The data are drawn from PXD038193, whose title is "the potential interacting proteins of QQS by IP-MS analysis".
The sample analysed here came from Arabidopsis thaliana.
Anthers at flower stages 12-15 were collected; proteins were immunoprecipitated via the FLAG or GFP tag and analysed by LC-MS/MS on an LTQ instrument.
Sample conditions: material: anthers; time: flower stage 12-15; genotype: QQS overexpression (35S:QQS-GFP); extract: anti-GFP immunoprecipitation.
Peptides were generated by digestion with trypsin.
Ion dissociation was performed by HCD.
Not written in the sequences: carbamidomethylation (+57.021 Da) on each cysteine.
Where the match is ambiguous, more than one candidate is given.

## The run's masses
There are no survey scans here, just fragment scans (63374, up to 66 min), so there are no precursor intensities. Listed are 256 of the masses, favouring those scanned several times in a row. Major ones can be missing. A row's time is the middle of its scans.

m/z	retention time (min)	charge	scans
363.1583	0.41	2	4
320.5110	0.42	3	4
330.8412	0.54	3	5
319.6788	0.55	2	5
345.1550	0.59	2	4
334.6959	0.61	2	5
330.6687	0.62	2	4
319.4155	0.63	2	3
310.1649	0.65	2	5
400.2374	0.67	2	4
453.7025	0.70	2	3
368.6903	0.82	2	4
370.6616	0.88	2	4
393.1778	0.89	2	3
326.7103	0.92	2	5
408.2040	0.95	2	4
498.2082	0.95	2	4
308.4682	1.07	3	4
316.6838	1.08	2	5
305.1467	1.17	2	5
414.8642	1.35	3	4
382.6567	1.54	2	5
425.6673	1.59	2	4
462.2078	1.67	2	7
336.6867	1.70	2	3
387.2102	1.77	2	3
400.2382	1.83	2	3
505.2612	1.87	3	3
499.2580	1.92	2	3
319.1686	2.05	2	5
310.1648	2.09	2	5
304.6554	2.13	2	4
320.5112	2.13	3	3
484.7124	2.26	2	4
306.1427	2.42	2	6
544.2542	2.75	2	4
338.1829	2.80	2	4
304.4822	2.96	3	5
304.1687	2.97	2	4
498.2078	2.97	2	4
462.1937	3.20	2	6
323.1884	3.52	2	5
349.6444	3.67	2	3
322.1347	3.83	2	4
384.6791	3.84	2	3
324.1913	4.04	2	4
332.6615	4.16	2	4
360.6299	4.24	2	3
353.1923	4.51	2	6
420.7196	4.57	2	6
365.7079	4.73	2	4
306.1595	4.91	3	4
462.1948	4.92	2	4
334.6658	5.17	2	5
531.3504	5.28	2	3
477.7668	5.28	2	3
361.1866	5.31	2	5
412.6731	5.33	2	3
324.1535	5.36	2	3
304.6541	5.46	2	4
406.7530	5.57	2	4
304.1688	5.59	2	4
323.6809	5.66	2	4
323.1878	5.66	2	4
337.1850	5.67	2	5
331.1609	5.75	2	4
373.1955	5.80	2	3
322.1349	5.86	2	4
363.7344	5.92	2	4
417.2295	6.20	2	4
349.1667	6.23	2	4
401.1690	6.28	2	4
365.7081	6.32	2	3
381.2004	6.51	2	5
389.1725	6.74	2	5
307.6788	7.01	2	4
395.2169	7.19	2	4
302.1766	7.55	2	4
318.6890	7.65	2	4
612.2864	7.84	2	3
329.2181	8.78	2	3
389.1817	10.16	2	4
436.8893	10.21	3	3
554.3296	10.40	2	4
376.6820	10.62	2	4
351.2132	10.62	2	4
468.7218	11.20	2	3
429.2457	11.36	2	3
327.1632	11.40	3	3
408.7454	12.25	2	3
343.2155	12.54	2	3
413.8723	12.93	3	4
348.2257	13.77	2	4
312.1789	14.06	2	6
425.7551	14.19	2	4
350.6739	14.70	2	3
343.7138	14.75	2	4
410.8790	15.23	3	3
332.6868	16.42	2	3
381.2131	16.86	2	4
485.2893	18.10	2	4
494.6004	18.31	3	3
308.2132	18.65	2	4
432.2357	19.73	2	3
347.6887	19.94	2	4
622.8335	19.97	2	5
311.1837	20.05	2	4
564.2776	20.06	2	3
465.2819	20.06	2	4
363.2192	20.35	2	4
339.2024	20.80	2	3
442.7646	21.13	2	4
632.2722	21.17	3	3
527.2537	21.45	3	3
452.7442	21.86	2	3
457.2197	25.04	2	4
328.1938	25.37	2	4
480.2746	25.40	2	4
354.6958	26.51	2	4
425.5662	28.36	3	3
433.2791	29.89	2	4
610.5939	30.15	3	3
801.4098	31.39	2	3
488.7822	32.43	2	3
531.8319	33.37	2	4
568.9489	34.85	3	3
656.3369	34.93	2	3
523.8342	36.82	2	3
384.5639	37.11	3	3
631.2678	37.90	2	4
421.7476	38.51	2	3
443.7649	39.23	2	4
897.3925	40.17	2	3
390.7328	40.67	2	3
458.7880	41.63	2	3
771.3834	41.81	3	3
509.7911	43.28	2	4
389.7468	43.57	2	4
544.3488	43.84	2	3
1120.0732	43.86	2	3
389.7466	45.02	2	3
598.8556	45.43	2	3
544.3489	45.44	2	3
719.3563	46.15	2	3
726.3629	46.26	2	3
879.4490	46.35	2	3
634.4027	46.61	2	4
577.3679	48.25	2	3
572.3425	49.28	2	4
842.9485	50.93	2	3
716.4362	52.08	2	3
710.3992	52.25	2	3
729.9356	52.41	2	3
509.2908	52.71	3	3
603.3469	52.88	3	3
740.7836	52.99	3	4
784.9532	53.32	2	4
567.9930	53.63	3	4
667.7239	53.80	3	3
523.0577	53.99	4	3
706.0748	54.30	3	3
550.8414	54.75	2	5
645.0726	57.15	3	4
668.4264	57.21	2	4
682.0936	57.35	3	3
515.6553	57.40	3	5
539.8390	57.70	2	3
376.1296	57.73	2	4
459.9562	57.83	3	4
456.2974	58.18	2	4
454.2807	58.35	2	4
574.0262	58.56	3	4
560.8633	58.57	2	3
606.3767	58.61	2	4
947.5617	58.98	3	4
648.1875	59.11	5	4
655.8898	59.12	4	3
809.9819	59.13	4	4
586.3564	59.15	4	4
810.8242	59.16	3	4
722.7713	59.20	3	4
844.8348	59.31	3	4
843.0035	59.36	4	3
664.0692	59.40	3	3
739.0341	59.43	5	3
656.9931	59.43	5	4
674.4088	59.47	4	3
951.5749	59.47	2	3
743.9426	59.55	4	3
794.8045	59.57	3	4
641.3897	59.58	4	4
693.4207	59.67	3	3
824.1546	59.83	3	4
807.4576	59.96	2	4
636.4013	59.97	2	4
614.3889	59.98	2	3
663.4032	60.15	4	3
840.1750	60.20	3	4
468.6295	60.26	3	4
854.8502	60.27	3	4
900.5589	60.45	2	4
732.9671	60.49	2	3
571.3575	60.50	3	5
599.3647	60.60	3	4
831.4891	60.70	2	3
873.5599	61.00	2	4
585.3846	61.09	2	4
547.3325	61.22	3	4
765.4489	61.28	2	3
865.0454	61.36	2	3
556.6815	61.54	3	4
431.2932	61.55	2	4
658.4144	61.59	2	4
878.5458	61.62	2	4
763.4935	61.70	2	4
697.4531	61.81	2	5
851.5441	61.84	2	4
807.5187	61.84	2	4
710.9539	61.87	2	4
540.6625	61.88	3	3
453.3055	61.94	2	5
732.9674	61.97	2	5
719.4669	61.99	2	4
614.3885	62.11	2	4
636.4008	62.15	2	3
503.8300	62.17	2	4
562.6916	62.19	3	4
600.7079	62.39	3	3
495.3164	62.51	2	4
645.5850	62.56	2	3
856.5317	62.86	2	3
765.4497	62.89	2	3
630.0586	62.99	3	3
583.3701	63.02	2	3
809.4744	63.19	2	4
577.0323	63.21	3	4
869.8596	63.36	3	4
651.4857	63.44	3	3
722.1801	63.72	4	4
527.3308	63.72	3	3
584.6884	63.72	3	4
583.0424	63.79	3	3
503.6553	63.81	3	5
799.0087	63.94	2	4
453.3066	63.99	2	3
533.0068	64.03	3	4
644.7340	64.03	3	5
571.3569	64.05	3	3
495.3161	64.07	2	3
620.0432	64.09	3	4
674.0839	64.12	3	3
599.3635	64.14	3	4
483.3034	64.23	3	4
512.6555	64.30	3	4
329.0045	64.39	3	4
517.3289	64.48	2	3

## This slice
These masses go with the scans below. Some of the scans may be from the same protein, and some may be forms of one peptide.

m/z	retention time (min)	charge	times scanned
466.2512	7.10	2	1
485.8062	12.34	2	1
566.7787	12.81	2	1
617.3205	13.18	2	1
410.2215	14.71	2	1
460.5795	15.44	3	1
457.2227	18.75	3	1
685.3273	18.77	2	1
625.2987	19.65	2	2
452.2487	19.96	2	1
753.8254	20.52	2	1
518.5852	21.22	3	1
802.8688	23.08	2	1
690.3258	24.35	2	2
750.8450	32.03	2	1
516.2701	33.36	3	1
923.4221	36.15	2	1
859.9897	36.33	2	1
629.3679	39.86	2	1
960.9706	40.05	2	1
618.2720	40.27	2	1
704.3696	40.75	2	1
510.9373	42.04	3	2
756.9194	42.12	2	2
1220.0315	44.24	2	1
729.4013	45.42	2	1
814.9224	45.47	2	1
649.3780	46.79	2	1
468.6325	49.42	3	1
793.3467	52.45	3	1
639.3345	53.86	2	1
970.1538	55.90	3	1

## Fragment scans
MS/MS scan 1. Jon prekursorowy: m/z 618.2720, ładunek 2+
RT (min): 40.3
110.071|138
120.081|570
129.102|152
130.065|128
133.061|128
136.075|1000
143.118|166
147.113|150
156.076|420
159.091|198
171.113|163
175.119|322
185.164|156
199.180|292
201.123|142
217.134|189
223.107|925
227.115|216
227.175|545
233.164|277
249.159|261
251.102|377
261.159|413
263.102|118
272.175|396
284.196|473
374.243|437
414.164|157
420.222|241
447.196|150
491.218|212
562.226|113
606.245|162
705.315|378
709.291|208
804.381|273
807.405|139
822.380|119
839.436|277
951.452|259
Peptide: SYYLFDGYAH (almost certain, 99%)
From: V-type proton ATPase subunit c2 (VHA-c2, P59228) (or a close relative)
Fragment annotation: 110.071 is imm H, 120.081 is imm F, 136.075 is imm Y, 156.076 is y1, 223.107 is a2, 227.115 is y2, 233.164 is int LF-CO, 251.102 is b2, 261.159 is int LF, 263.102 is int FD, 414.164 is b3, 447.196 is y4, 562.226 is y5, 709.291 is y6, 822.380 is y7

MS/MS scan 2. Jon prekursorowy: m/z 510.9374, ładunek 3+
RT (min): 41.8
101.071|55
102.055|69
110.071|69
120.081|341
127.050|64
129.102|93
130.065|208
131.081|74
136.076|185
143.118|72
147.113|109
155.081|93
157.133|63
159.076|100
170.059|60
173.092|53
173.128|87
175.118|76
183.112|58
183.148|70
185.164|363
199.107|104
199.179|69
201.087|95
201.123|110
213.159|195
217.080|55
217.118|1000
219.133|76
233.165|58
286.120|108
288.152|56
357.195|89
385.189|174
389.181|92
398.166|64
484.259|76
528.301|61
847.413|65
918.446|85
Peptide: VLISAEAGDFHMLK (highly likely, 90%)
From: AP3-complex subunit beta-A (AP3BA, Q9M2T1)
Fragment annotation: 102.055 is imm E, 110.071 is imm H, 120.081 is imm F, 129.102 is y1-H2O, 147.113 is y1, 185.164 is a2, 213.159 is b2, 528.301 is y4, 847.413 is y7, 918.446 is y8

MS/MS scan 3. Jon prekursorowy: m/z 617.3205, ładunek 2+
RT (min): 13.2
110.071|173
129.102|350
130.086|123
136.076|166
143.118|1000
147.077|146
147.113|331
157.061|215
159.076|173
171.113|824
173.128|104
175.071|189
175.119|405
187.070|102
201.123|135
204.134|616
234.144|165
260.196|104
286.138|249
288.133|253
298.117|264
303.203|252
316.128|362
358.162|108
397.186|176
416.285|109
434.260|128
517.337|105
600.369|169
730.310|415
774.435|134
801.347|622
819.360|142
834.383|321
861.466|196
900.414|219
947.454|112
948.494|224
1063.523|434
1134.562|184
Peptide: VADSSEQTLVGK (almost certain, 99%)
From: AP3-complex subunit beta-A (AP3BA, Q9M2T1)
Fragment annotation: 129.102 is y1-H2O, 130.086 is y1-NH3, 143.118 is a2, 147.077 is int SS-CO, 147.113 is y1, 157.061 is int SS-H2O, 159.076 is int AD-CO, 171.113 is b2, 175.071 is int SS, 187.070 is int AD, 204.134 is y2, 286.138 is b3, 303.203 is y3, 416.285 is y4, 517.337 is y5, 774.435 is y7, 861.466 is y8, 948.494 is y9, 1063.523 is y10, 1134.562 is y11

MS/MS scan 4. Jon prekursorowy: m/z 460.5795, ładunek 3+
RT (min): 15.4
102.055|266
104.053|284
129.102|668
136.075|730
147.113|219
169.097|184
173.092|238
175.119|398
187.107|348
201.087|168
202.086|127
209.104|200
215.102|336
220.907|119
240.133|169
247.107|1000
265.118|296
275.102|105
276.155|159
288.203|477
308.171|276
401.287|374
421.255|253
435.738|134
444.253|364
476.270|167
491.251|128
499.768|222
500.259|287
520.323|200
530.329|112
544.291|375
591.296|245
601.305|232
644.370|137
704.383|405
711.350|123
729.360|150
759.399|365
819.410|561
Peptide: AHVIVMGATNRPN (almost certain, 99%)
From: Cell division control protein 48 homolog A (CDC48A, P54609) (or a close relative)
Fragment annotation: 104.053 is imm M, 209.104 is b2, 308.171 is b3, 421.255 is b4, 500.259 is y4, 520.323 is b5, 601.305 is y5, 711.350 is y7-H2O, 729.360 is y7

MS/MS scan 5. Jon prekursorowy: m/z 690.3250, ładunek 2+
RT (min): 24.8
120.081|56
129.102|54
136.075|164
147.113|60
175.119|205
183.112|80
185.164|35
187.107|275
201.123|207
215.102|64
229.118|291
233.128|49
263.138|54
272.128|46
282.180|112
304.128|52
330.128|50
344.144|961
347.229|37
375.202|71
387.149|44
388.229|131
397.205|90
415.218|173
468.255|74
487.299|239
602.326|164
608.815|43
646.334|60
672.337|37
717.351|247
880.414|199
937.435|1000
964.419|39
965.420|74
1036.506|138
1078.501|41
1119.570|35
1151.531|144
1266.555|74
Peptide: LDDVGYDDVGGVR (almost certain, 99%)
From: Cell division control protein 48 homolog A (CDC48A, P54609)
Fragment annotation: 136.075 is imm Y, 175.119 is y1, 187.107 is int DV-CO, 201.123 is a2, 215.102 is int DV, 229.118 is b2, 330.128 is int DDV, 344.144 is b3, 387.149 is int DDVG, 388.229 is y4, 487.299 is y5, 602.326 is y6, 717.351 is y7, 880.414 is y8, 937.435 is y9, 1036.506 is y10, 1151.531 is y11, 1266.555 is y12

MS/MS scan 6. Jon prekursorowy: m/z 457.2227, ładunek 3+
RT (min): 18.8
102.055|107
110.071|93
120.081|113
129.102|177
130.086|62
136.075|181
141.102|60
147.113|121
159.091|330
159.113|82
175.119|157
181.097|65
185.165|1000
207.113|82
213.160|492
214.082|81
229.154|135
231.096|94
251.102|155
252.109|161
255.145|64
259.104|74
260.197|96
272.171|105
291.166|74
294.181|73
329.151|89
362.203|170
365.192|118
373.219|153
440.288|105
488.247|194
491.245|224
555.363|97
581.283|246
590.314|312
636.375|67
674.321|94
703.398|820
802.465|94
Peptide: NHITTEWDTPR (almost certain, 99%)
From: a variant or close relative of Glycolate oxidase 2 (GLO2, Q9LRS0)
Fragment annotation: 102.055 is imm E, 110.071 is imm H, 159.091 is imm W, 175.119 is y1, 252.109 is b2, 255.145 is y2-NH3, 272.171 is y2, 329.151 is y5-NH3++, 365.192 is b3, 373.219 is y3, 488.247 is y4, 674.321 is y5

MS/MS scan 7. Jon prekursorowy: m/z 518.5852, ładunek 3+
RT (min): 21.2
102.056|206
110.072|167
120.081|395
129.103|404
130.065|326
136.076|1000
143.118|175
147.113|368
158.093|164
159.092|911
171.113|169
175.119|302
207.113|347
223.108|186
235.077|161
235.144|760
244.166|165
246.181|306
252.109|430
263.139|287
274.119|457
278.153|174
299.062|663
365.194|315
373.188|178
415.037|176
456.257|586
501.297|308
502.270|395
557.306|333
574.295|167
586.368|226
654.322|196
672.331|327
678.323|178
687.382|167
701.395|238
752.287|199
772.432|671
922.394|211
Compared with scan 6, the neutral mass is about 184.09 Da heavier. Recurring here: scan 6's b2 and b3. Moved by the same mass: scan 6's y2 to 456.257 (y4 here), y3 to 557.306 (y5 here), y4 to 672.331 (y6 here).
Peptide: NHITTEWDTPRPS (highly likely, 90%)
From: a variant or close relative of Glycolate oxidase 2 (GLO2, Q9LRS0)
Fragment annotation: 102.056 is imm E, 110.072 is imm H, 159.092 is imm W, 252.109 is b2, 365.194 is b3, 456.257 is y4, 557.306 is y5, 654.322 is y6-H2O, 672.331 is y6, 678.323 is b6-H2O

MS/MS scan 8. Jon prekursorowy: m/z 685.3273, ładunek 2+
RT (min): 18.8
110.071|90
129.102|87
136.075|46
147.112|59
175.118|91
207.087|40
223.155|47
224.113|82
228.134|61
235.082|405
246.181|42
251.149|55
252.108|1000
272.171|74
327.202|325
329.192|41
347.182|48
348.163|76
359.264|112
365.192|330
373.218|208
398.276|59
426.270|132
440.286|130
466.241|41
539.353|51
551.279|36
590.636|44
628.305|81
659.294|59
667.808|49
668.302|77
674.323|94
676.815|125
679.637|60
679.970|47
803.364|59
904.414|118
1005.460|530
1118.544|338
The same neutral mass as scan 6, in a different charge state and at about the same time. The peaks in common include scan 6's b2, b3, y1, y2, y3 and y5.
Peptide: NHITTEWDTPR (almost certain, 99%)
From: a variant or close relative of Glycolate oxidase 2 (GLO2, Q9LRS0)
Fragment annotation: 110.071 is imm H, 175.118 is y1, 223.155 is int HI-CO, 224.113 is a2, 235.082 is b2-NH3, 251.149 is int HI, 252.108 is b2, 272.171 is y2, 347.182 is b3-H2O, 348.163 is b3-NH3, 365.192 is b3, 373.218 is y3, 466.241 is b4, 628.305 is y10++, 674.323 is y5, 676.815 is prec-NH3++, 803.364 is y6, 904.414 is y7, 1005.460 is y8, 1118.544 is y9

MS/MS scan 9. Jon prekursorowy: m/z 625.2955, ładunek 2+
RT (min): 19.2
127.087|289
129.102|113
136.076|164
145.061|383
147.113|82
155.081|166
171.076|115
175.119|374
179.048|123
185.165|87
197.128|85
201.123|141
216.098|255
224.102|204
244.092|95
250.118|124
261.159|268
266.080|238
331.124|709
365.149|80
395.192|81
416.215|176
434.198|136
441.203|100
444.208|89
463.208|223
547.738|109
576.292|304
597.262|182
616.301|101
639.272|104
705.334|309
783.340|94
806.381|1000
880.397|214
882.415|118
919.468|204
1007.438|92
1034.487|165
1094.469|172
Peptide: SGADITEICQR (almost certain, 99%)
From: Cell division control protein 48 homolog A (CDC48A, P54609) (or a close relative)
Fragment annotation: 145.061 is b2, 175.119 is y1, 216.098 is b3, 244.092 is int GAD, 331.124 is b4, 416.215 is a5, 444.208 is b5, 463.208 is y3, 576.292 is y4, 705.334 is y5, 806.381 is y6, 919.468 is y7, 1034.487 is y8

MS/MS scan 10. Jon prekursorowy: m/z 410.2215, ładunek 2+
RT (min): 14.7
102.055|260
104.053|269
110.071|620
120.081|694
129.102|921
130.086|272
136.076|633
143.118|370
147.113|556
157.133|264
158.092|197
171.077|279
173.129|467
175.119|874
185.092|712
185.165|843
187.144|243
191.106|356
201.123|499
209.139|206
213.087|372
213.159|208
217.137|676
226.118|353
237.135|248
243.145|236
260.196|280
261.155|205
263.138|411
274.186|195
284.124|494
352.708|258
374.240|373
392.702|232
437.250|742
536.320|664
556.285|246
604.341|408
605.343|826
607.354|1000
Peptide: DPAVYVR (almost certain, 99%)
From: AP3-complex subunit beta-A (AP3BA, Q9M2T1)
Fragment annotation: 136.076 is imm Y, 158.092 is y1-NH3, 175.119 is y1, 185.092 is a2, 213.087 is b2, 274.186 is y2, 284.124 is b3, 352.708 is y6++, 437.250 is y3, 536.320 is y4, 607.354 is y5

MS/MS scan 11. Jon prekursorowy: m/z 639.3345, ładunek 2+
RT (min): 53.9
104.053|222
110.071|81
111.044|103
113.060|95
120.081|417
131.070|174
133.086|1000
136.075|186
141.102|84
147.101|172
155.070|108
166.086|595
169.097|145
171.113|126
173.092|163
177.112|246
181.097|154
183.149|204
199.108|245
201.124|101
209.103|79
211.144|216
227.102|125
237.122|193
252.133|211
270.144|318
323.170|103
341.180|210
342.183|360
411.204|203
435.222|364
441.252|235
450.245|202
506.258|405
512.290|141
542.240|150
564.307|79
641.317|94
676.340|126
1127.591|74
Peptide: ISMPIMVAPTAF (highly likely, 85%)
From: Glycolate oxidase 2 (GLO2, Q9LRS0)
Fragment annotation: 104.053 is imm M, 120.081 is imm F, 166.086 is y1, 201.124 is b2, 237.122 is y2, 252.133 is int APT-H2O, 270.144 is int APT, 341.180 is int APTA, 342.183 is int MPI, 411.204 is b4-H2O, 435.222 is y4, 441.252 is int PIMV, 506.258 is y5, 512.290 is int PIMVA

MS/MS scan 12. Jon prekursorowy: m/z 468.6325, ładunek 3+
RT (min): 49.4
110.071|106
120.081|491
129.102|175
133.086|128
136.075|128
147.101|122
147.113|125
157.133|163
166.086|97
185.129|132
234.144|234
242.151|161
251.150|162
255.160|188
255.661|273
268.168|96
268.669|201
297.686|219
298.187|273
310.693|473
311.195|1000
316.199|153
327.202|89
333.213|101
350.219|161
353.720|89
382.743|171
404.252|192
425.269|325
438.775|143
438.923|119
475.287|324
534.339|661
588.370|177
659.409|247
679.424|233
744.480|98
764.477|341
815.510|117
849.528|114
Peptide: LHVIAPLALAAVSK selected as M+1 (almost certain, 99%)
From: AP3-complex subunit beta-A (AP3BA, Q9M2T1)
Fragment annotation: 110.071 is imm H, 129.102 is y1-H2O, 147.113 is y1, 234.144 is y2, 242.151 is int AAV, 251.150 is b2, 316.199 is b6++, 327.202 is int ALAA, 333.213 is y3, 350.219 is b3, 404.252 is y4, 475.287 is y5, 534.339 is b5, 588.370 is y6, 659.409 is y7, 744.480 is b7, 815.510 is b8

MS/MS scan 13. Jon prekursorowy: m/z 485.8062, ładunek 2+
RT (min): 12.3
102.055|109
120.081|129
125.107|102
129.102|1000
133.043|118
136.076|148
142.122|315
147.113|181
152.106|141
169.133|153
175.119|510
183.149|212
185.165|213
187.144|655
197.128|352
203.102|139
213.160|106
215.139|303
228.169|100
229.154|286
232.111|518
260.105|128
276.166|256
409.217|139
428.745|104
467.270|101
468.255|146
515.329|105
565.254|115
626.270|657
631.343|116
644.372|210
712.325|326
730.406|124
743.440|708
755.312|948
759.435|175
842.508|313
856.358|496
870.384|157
Peptide: KVVEQLVR (almost certain, 99%)
From: Glycolate oxidase 2 (GLO2, Q9LRS0)
Fragment annotation: 102.055 is imm E, 175.119 is y1, 228.169 is b2, 515.329 is y4, 644.372 is y5, 743.440 is y6, 842.508 is y7

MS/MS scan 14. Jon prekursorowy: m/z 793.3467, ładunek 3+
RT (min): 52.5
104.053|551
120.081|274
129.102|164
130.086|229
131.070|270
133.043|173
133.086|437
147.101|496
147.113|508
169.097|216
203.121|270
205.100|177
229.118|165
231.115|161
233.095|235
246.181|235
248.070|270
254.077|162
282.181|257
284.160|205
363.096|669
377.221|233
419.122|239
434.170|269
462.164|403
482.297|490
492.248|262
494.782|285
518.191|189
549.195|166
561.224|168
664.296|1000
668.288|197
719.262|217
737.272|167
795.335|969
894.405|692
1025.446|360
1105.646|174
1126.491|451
Peptide: CSDVSSTIDSSLTMVMGDDMVK (almost certain, 99%)
From: Glyceraldehyde-3-phosphate dehydrogenase GAPA2, chloroplastic (GAPA2, Q9LPW0)
Fragment annotation: 104.053 is imm M, 129.102 is y1-H2O, 130.086 is y1-NH3, 133.043 is a1, 147.113 is y1, 203.121 is int MV-CO, 205.100 is int TM-CO, 229.118 is int ID, 231.115 is int MV, 233.095 is int TM, 246.181 is y2, 248.070 is b2, 363.096 is b3, 377.221 is y3, 419.122 is int MGDD, 434.170 is a4, 462.164 is b4, 492.248 is y4, 549.195 is b5, 664.296 is y6, 719.262 is b7-H2O, 737.272 is b7, 795.335 is y7, 894.405 is y8, 1025.446 is y9, 1126.491 is y10

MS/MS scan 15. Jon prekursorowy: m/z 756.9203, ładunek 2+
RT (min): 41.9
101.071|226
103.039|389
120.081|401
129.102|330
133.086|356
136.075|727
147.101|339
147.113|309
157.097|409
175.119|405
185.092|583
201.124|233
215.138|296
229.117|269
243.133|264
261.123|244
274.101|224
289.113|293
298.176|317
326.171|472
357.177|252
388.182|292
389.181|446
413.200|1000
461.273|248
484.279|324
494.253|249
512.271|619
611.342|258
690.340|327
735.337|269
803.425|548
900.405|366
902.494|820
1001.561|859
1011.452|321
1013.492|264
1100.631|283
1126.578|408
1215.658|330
Peptide: SPLDVVVINDTGGVK (almost certain, 99%)
From: Glyceraldehyde-3-phosphate dehydrogenase GAPA2, chloroplastic (GAPA2, Q9LPW0)
Fragment annotation: 129.102 is y1-H2O, 147.113 is y1, 157.097 is a2, 185.092 is b2, 201.124 is int LD-CO, 229.117 is int LD, 274.101 is int DTG, 298.176 is b3, 326.171 is int PLD, 413.200 is b4, 461.273 is y5, 484.279 is a5, 512.271 is b5, 611.342 is b6, 690.340 is y7, 803.425 is y8, 902.494 is y9, 1001.561 is y10, 1100.631 is y11, 1215.658 is y12

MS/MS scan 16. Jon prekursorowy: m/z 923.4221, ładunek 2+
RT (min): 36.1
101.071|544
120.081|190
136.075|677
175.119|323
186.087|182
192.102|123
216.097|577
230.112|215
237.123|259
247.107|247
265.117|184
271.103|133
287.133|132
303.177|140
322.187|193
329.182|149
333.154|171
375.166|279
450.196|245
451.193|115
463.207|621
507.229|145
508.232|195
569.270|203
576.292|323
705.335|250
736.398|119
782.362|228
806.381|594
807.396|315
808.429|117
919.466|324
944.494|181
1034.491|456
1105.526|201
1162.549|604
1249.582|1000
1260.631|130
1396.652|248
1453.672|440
Relative to scan 9, this peptide measures about 596.25 Da heavier. Recurring here: that scan's y1, y3, y4, y5, y6, y7 and y8.
Peptide: YTQGFSGADITEICQR (almost certain, 99%)
From: Cell division control protein 48 homolog A (CDC48A, P54609) (or a close relative)
Fragment annotation: 101.071 is imm Q, 120.081 is imm F, 136.075 is imm Y, 175.119 is y1, 186.087 is int QG, 216.097 is int SGA, 230.112 is int TQ, 237.123 is a2, 247.107 is b2-H2O, 265.117 is b2, 287.133 is int TQG, 303.177 is y2, 333.154 is int QGF, 375.166 is b3-H2O, 450.196 is b4, 463.207 is y3, 576.292 is y4, 705.335 is y5, 782.362 is y14-H2O++, 806.381 is y6, 919.466 is y7, 1034.491 is y8, 1105.526 is y9, 1162.549 is y10, 1249.582 is y11, 1396.652 is y12, 1453.672 is y13

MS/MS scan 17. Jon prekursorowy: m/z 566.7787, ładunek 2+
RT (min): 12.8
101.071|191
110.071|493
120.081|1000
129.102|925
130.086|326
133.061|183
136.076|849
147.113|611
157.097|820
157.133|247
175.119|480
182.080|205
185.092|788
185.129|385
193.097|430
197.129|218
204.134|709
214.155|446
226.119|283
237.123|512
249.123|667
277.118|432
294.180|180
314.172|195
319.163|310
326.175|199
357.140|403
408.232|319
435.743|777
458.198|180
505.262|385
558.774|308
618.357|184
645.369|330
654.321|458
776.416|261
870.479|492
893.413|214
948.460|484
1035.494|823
Peptide: PSGDSALSVDGK (almost certain, 99%)
From: Glyceraldehyde-3-phosphate dehydrogenase GAPA2, chloroplastic (GAPA2, Q9LPW0)
Fragment annotation: 129.102 is y1-H2O, 130.086 is y1-NH3, 147.113 is y1, 157.097 is a2, 185.092 is b2, 204.134 is y2, 319.163 is y3, 357.140 is b4, 505.262 is y5, 776.416 is y8, 948.460 is y10, 1035.494 is y11

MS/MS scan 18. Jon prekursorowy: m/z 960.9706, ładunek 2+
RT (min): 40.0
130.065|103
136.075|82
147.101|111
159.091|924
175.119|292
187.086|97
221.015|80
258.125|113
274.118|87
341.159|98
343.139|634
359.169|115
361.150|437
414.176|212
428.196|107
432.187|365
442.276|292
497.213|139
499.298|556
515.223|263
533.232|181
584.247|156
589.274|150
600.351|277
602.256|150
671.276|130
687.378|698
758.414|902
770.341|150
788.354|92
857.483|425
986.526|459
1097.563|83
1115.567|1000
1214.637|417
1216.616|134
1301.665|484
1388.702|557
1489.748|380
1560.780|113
Peptide: SSWATSSVEEVASTGPGIR (almost certain, 99%)
From: Glycolate oxidase 2 (GLO2, Q9LRS0) (or a close relative)
Fragment annotation: 159.091 is imm W, 175.119 is y1, 258.125 is int WA, 274.118 is int SW, 341.159 is int WAT-H2O, 343.139 is b3-H2O, 359.169 is int WAT, 361.150 is b3, 414.176 is b4-H2O, 432.187 is b4, 442.276 is y4, 499.298 is y5, 515.223 is b5-H2O, 533.232 is b5, 600.351 is y6, 602.256 is b6-H2O, 687.378 is y7, 758.414 is y8, 788.354 is b8-H2O, 857.483 is y9, 986.526 is y10, 1097.563 is y11-H2O, 1115.567 is y11, 1214.637 is y12, 1301.665 is y13, 1388.702 is y14, 1489.748 is y15, 1560.780 is y16

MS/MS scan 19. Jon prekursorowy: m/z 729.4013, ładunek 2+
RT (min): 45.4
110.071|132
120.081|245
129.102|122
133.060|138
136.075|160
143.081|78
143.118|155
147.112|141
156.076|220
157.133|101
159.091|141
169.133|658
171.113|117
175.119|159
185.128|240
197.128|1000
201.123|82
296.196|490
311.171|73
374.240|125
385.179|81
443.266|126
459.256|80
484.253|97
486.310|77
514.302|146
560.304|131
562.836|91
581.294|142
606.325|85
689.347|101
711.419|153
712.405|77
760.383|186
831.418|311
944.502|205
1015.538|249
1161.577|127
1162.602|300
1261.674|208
Peptide: PVVFALAAEGEAGVK (almost certain, 99%)
From: Glycolate oxidase 2 (GLO2, Q9LRS0)
Fragment annotation: 120.081 is imm F, 129.102 is y1-H2O, 143.081 is int AA, 147.112 is y1, 157.133 is int AL-CO, 169.133 is a2, 185.128 is int AL, 197.128 is b2, 296.196 is b3, 374.240 is y4, 443.266 is b4, 486.310 is a5, 514.302 is b5, 560.304 is y6, 689.347 is y7, 760.383 is y8, 831.418 is y9, 944.502 is y10, 1015.538 is y11, 1162.602 is y12, 1261.674 is y13

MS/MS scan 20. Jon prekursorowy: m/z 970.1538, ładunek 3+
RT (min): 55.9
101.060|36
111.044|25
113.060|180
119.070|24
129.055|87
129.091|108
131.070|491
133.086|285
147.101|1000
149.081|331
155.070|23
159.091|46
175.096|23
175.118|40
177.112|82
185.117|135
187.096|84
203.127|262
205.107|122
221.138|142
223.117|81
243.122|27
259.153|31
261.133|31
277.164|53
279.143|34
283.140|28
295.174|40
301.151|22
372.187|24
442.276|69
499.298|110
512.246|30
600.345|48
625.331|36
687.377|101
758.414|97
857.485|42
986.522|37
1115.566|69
Relative to scan 18, this peptide measures about 987.51 Da heavier. Recurring here: that scan's y4, y5, y6, y7, y8, y9, y10 and y11.
Peptide: AASAAGTIMTLSSWATSSVEEVASTGPGIR (highly likely, 90%)
From: Glycolate oxidase 2 (GLO2, Q9LRS0) (or a close relative)
Fragment annotation: 159.091 is imm W, 175.118 is y1, 283.140 is b4-H2O, 301.151 is b4, 372.187 is b5, 442.276 is y4, 499.298 is y5, 512.246 is b7-H2O, 600.345 is y6, 625.331 is b8-H2O, 687.377 is y7, 758.414 is y8, 857.485 is y9, 986.522 is y10, 1115.566 is y11

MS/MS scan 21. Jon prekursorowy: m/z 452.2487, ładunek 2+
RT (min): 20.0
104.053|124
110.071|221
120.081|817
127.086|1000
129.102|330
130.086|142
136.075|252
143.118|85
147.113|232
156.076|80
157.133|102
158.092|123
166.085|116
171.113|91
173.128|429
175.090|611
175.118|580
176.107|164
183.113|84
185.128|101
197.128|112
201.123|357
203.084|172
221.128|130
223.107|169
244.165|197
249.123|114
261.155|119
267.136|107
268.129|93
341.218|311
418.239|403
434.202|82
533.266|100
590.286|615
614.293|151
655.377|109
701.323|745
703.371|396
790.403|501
Peptide: ISIGDVGSR (more likely than not, 70%); VTLGDSGVR (less likely, 30%)
More than one peptide fits the precursor and some of the fragments.
From: AP3-complex subunit beta-A (AP3BA, Q9M2T1), if the peptide is right
Fragment annotation (first sequence): 158.092 is y1-NH3, 173.128 is a2, 175.118 is y1, 183.113 is b2-H2O, 201.123 is b2, 267.136 is y5++, 418.239 is y4, 533.266 is y5, 590.286 is y6, 703.371 is y7, 790.403 is y8

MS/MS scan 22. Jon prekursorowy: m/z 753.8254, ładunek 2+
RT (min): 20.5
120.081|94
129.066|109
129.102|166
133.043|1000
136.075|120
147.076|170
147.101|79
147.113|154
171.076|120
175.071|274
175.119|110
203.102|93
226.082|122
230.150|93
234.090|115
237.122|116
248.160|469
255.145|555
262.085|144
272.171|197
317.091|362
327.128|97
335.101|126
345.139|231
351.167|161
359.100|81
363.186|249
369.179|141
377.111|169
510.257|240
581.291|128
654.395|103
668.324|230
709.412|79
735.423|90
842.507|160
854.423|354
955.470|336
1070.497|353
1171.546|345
Peptide: SSCTDTVSSAFDTK selected as M+1 (almost certain, 99%)
From: AP3-complex subunit beta-A (AP3BA, Q9M2T1)
Fragment annotation: 120.081 is imm F, 129.102 is y1-H2O, 133.043 is imm C(cam), 147.076 is a2, 147.113 is y1, 175.071 is b2, 230.150 is y2-H2O, 234.090 is int CT-CO, 248.160 is y2, 262.085 is int CT, 317.091 is b3-H2O, 335.101 is b3, 359.100 is int CTD-H2O, 363.186 is y3, 369.179 is y7-H2O++, 377.111 is int CTD, 510.257 is y4, 581.291 is y5, 668.324 is y6, 854.423 is y8, 955.470 is y9, 1070.497 is y10, 1171.546 is y11

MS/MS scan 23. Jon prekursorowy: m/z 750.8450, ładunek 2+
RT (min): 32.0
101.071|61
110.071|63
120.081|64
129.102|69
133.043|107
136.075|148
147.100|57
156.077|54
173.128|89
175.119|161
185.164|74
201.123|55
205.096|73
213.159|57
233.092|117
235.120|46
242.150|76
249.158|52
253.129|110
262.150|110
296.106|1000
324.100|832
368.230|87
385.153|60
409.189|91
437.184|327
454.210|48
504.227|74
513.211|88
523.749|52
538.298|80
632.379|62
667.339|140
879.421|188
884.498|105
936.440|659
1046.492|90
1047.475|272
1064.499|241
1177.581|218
Peptide: CYIQGPDEYLSR (almost certain, 99%)
From: AP3-complex subunit beta-A (AP3BA, Q9M2T1)
Fragment annotation: 101.071 is imm Q, 133.043 is a1, 136.075 is imm Y, 173.128 is int LS-CO, 175.119 is y1, 201.123 is int LS, 242.150 is int IQ, 262.150 is y2, 296.106 is a2, 324.100 is b2, 409.189 is a3, 437.184 is b3, 523.749 is y9-H2O++, 538.298 is y4, 667.339 is y5, 879.421 is y7, 936.440 is y8, 1046.492 is y9-H2O, 1047.475 is y9-NH3, 1064.499 is y9, 1177.581 is y10

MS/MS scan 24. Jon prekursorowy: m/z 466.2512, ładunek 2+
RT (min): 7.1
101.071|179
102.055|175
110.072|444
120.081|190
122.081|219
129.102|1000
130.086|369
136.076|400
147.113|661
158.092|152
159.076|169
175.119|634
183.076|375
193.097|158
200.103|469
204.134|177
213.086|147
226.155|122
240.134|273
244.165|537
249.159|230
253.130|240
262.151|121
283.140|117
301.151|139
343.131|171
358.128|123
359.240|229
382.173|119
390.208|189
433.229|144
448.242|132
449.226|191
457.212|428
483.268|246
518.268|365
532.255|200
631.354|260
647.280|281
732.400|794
Peptide: AQTLQQSR (almost certain, 99%)
From: Cell division control protein 48 homolog A (CDC48A, P54609) (or a close relative)
Fragment annotation: 101.071 is imm Q, 158.092 is y1-NH3, 175.119 is y1, 183.076 is b2-NH3, 200.103 is b2, 262.151 is y2, 283.140 is b3-H2O, 301.151 is b3, 390.208 is y3, 518.268 is y4, 631.354 is y5, 732.400 is y6

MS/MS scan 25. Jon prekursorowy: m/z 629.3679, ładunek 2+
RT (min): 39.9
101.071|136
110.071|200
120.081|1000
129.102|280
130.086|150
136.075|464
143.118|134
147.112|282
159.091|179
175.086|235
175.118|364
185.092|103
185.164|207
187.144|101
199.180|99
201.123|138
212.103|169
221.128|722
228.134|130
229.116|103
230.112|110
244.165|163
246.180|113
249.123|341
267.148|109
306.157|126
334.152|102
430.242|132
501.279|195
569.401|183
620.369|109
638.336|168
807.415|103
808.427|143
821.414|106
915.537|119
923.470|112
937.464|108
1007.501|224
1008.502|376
Peptide: QTITNMPILVK (almost certain, 99%)
From: Glycolate oxidase 2 (GLO2, Q9LRS0)
Fragment annotation: 101.071 is a1, 129.102 is y1-H2O, 130.086 is y1-NH3, 147.112 is y1, 212.103 is b2-H2O, 230.112 is b2, 246.180 is y2, 569.401 is y5, 915.537 is y8

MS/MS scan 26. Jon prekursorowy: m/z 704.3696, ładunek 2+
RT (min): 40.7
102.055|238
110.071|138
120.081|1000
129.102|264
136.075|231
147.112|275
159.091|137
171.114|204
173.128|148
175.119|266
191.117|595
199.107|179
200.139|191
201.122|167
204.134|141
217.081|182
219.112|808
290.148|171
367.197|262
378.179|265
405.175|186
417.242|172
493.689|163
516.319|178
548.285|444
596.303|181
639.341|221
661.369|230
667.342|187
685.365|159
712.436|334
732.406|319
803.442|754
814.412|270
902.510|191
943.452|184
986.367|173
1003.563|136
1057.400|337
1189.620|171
Peptide: FAADTVAAIGLCAK (almost certain, 99%)
From: AP3-complex subunit beta-A (AP3BA, Q9M2T1)
Fragment annotation: 120.081 is imm F, 129.102 is y1-H2O, 147.112 is y1, 171.114 is int VA, 191.117 is a2, 200.139 is y2-H2O, 201.122 is y2-NH3, 217.081 is int DT, 219.112 is b2, 290.148 is b3, 378.179 is y3, 405.175 is b4, 548.285 is y5, 661.369 is y6, 732.406 is y7, 803.442 is y8, 902.510 is y9, 1003.563 is y10, 1189.620 is y12
Another precursor seems to contribute: ASHDESTEEAIEFATQYGK/3 at m/z 704.98, with 204.134 is y2, 367.197 is y3, 596.303 is y5, 667.342 is y6, 814.412 is y7, 943.452 is y8, 986.367 is b9, 1057.400 is b10

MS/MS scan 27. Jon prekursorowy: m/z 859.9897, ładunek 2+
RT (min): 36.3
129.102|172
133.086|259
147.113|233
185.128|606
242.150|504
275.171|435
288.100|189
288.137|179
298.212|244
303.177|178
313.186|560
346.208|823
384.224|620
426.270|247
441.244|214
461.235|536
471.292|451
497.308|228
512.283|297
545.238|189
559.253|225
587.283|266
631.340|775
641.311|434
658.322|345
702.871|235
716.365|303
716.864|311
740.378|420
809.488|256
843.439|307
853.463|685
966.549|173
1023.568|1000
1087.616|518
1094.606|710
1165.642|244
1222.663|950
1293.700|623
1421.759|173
Peptide: IAIQAGAAGIIVSNHGAR (almost certain, 99%)
From: Glycolate oxidase 2 (GLO2, Q9LRS0) (or a close relative)
Fragment annotation: 185.128 is b2, 242.150 is int IQ, 298.212 is b3, 303.177 is y3, 313.186 is int AIQ, 384.224 is int AIQA, 426.270 is b4, 497.308 is b5, 512.283 is y10++, 641.311 is y6, 702.871 is y15-NH3++, 740.378 is y7, 853.463 is y8, 966.549 is y9, 1023.568 is y10, 1094.606 is y11, 1165.642 is y12, 1222.663 is y13, 1293.700 is y14, 1421.759 is y15

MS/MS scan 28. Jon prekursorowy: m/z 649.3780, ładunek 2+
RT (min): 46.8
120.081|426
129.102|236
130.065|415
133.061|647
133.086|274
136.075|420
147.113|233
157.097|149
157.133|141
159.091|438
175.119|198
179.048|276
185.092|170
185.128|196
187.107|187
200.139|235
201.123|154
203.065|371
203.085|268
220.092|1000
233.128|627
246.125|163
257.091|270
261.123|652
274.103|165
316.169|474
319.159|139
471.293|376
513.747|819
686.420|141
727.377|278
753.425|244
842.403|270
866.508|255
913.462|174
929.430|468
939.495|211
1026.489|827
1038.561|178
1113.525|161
Compared with scan 27, the neutral mass is about 421.22 Da lighter. Recurring here: scan 27's b2. Moved by the same mass: that scan's y6 to 220.092 (y2 here), y7 to 319.159 (y3 here).
Peptide: IAIQAGAAGIIVSN (highly likely, 90%)
From: Glycolate oxidase 2 (GLO2, Q9LRS0) (or a close relative)
Fragment annotation: 133.061 is y1, 157.133 is a2, 185.128 is b2, 203.065 is y2-NH3, 220.092 is y2, 319.159 is y3, 753.425 is b9, 866.508 is b10

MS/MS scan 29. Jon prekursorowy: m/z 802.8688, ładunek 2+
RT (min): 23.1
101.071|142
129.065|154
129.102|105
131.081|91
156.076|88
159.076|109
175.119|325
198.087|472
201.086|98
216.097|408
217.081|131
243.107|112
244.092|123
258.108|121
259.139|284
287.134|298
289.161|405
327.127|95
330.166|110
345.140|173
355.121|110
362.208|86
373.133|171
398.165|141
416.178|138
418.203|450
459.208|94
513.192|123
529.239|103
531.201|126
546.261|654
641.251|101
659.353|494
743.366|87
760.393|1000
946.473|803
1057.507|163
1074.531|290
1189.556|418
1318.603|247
Peptide: ASGAEDQWTLQENR (almost certain, 99%)
From: Glycolate oxidase 2 (GLO2, Q9LRS0) (or a close relative)
Fragment annotation: 101.071 is imm Q, 129.065 is int GA, 131.081 is a2, 159.076 is b2, 175.119 is y1, 198.087 is b3-H2O, 201.086 is int AE, 216.097 is b3, 244.092 is int DQ, 258.108 is int QE, 259.139 is a4, 287.134 is b4, 289.161 is y2, 345.140 is int SGAE, 355.121 is int EDQ-H2O, 373.133 is int EDQ, 398.165 is b5-H2O, 416.178 is b5, 418.203 is y3, 513.192 is b6-H2O, 529.239 is y4-NH3, 531.201 is b6, 546.261 is y4, 641.251 is b7-H2O, 743.366 is y6-NH3, 760.393 is y6, 946.473 is y7, 1057.507 is y8-NH3, 1074.531 is y8, 1189.556 is y9, 1318.603 is y10

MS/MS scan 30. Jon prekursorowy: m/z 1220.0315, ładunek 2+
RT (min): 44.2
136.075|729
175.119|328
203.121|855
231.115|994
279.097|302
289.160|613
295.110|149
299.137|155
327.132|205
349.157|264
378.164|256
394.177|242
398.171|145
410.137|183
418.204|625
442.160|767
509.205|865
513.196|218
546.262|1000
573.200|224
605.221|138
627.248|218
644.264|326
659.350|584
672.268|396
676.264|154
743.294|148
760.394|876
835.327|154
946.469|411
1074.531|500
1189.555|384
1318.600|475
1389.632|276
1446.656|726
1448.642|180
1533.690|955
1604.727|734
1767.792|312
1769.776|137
Relative to scan 29, this peptide measures about 834.33 Da heavier. Recurring here: that scan's y2, y3, y4, y6, y7, y8, y9 and y10.
Peptide: MVYDYYASGAEDQWTLQENR (almost certain, 99%)
From: Glycolate oxidase 2 (GLO2, Q9LRS0) (or a close relative)
Fragment annotation: 136.075 is imm Y, 175.119 is y1, 203.121 is a2, 231.115 is b2, 279.097 is int YD, 289.160 is y2, 299.137 is int YY-CO, 327.132 is int YY, 378.164 is int VYD, 394.177 is b3, 398.171 is int YYA, 418.204 is y3, 442.160 is int YDY, 509.205 is b4, 513.196 is int DYYA, 546.262 is y4, 605.221 is int YDYY, 659.350 is y5, 672.268 is b5, 760.394 is y6, 835.327 is b6, 946.469 is y7, 1074.531 is y8, 1189.555 is y9, 1318.600 is y10, 1389.632 is y11, 1446.656 is y12, 1533.690 is y13, 1604.727 is y14, 1767.792 is y15

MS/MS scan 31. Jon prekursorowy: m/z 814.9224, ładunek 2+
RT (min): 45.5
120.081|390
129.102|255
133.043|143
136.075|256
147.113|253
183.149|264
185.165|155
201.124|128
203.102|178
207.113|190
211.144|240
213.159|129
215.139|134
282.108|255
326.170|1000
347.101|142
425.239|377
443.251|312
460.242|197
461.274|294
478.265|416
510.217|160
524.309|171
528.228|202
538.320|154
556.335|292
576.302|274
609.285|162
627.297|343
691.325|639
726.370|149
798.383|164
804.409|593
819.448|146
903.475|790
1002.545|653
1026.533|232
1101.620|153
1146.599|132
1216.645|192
Against scan 15, this peptide measures about 116.00 Da heavier. Recurring here: that scan's y1 and y5. Moved by the same mass: scan 15's y11 to 1216.645 (y12 here).
Peptide: DSPLDVVVIN[Deamidated]DTGGVK (almost certain, 99%)
From: Glyceraldehyde-3-phosphate dehydrogenase GAPA2, chloroplastic (GAPA2, Q9LPW0)
Fragment annotation: 129.102 is y1-H2O, 147.113 is y1, 183.149 is int PL-CO, 185.165 is int VI-CO, 211.144 is int PL, 213.159 is int VI, 282.108 is b3-H2O, 326.170 is int PLD, 425.239 is int PLDV, 461.274 is y5, 510.217 is b5-H2O, 524.309 is int PLDVV, 528.228 is b5, 576.302 is y6, 609.285 is b6-H2O, 627.297 is b6, 691.325 is y7, 726.370 is b7, 804.409 is y8, 903.475 is y9, 1002.545 is y10, 1101.620 is y11, 1216.645 is y12

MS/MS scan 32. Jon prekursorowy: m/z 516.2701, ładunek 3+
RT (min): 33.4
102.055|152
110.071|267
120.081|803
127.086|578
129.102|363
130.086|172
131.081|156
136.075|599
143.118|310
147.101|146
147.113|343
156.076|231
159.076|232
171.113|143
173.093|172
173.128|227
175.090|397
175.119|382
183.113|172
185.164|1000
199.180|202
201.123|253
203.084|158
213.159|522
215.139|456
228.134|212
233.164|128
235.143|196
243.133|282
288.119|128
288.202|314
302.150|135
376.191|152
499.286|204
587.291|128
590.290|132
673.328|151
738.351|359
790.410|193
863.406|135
Against scan 2, the neutral mass is about 16.00 Da heavier. Shared peaks include scan 2's b2 and y1. Shifted by that mass: scan 2's y7 to 863.406.
Peptide: VLISAEAGDFHM[Oxidation]LK (about even, 60%)
From: AP3-complex subunit beta-A (AP3BA, Q9M2T1), if the peptide is right
Fragment annotation: 102.055 is imm E, 110.071 is imm H, 120.081 is imm F, 129.102 is y1-H2O, 130.086 is y1-NH3, 147.113 is y1, 185.164 is a2, 213.159 is b2, 288.119 is int SAE, 863.406 is y7

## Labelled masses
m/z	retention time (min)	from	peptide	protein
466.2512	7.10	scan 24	AQTLQQSR	CDC48A (or a close relative)
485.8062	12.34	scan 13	KVVEQLVR	GLO2
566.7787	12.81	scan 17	PSGDSALSVDGK	GAPA2
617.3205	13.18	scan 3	VADSSEQTLVGK	AP3BA
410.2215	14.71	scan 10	DPAVYVR	AP3BA
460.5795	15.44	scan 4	AHVIVMGATNRPN	CDC48A (or a close relative)
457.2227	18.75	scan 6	NHITTEWDTPR	a variant or close relative of GLO2
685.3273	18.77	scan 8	NHITTEWDTPR	a variant or close relative of GLO2
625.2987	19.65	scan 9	SGADITEICQR	CDC48A (or a close relative)
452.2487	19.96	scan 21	ISIGDVGSR (uncertain)	AP3BA, if the peptide is right
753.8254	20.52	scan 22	SSCTDTVSSAFDTK selected as M+1	AP3BA
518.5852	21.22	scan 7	NHITTEWDTPRPS	a variant or close relative of GLO2
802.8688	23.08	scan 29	ASGAEDQWTLQENR	GLO2 (or a close relative)
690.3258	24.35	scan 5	LDDVGYDDVGGVR	CDC48A
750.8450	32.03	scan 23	CYIQGPDEYLSR	AP3BA
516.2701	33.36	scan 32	VLISAEAGDFHM[Oxidation]LK (uncertain)	AP3BA, if the peptide is right
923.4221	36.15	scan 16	YTQGFSGADITEICQR	CDC48A (or a close relative)
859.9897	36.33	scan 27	IAIQAGAAGIIVSNHGAR	GLO2 (or a close relative)
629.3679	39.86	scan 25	QTITNMPILVK	GLO2
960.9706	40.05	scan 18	SSWATSSVEEVASTGPGIR	GLO2 (or a close relative)
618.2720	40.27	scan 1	SYYLFDGYAH	VHA-c2 (or a close relative)
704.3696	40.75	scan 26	FAADTVAAIGLCAK	AP3BA
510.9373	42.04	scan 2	VLISAEAGDFHMLK	AP3BA
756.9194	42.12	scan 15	SPLDVVVINDTGGVK	GAPA2
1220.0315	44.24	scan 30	MVYDYYASGAEDQWTLQENR	GLO2 (or a close relative)
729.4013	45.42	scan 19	PVVFALAAEGEAGVK	GLO2
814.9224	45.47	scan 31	DSPLDVVVIN[Deamidated]DTGGVK	GAPA2
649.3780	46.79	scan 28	IAIQAGAAGIIVSN	GLO2 (or a close relative)
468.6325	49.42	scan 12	LHVIAPLALAAVSK selected as M+1	AP3BA
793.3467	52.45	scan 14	CSDVSSTIDSSLTMVMGDDMVK	GAPA2
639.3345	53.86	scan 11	ISMPIMVAPTAF	GLO2
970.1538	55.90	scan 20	AASAAGTIMTLSSWATSSVEEVASTGPGIR	GLO2 (or a close relative)

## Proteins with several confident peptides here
- Scans 2, 3, 10, 12, 22, 23 and 26: 7 peptides of AP3-complex subunit beta-A (AP3BA, Q9M2T1). These scans cover residues 6-19, 23-29, 172-197, 331-344, 468-481 and 769-780 of its 987 residues. Scans 21 and 32 may belong here too.
- Scans 4, 5, 9, 16 and 24: 5 peptides of Cell division control protein 48 homolog A (CDC48A, P54609). These scans cover residues 201-213, 342-354, 682-697 and 763-770 of its 809 residues. 4 of the peptides could also come from a close relative.
- Scans 6, 7, 8, 11, 13, 18, 19, 20, 25, 27, 28, 29 and 30: 12 peptides of Glycolate oxidase 2 (GLO2, Q9LRS0) or of its close relatives.
- Scans 14, 15, 17 and 31: 4 peptides of Glyceraldehyde-3-phosphate dehydrogenase GAPA2, chloroplastic (GAPA2, Q9LPW0). These scans cover residues 88-103, 124-135 and 351-372 of its 399 residues.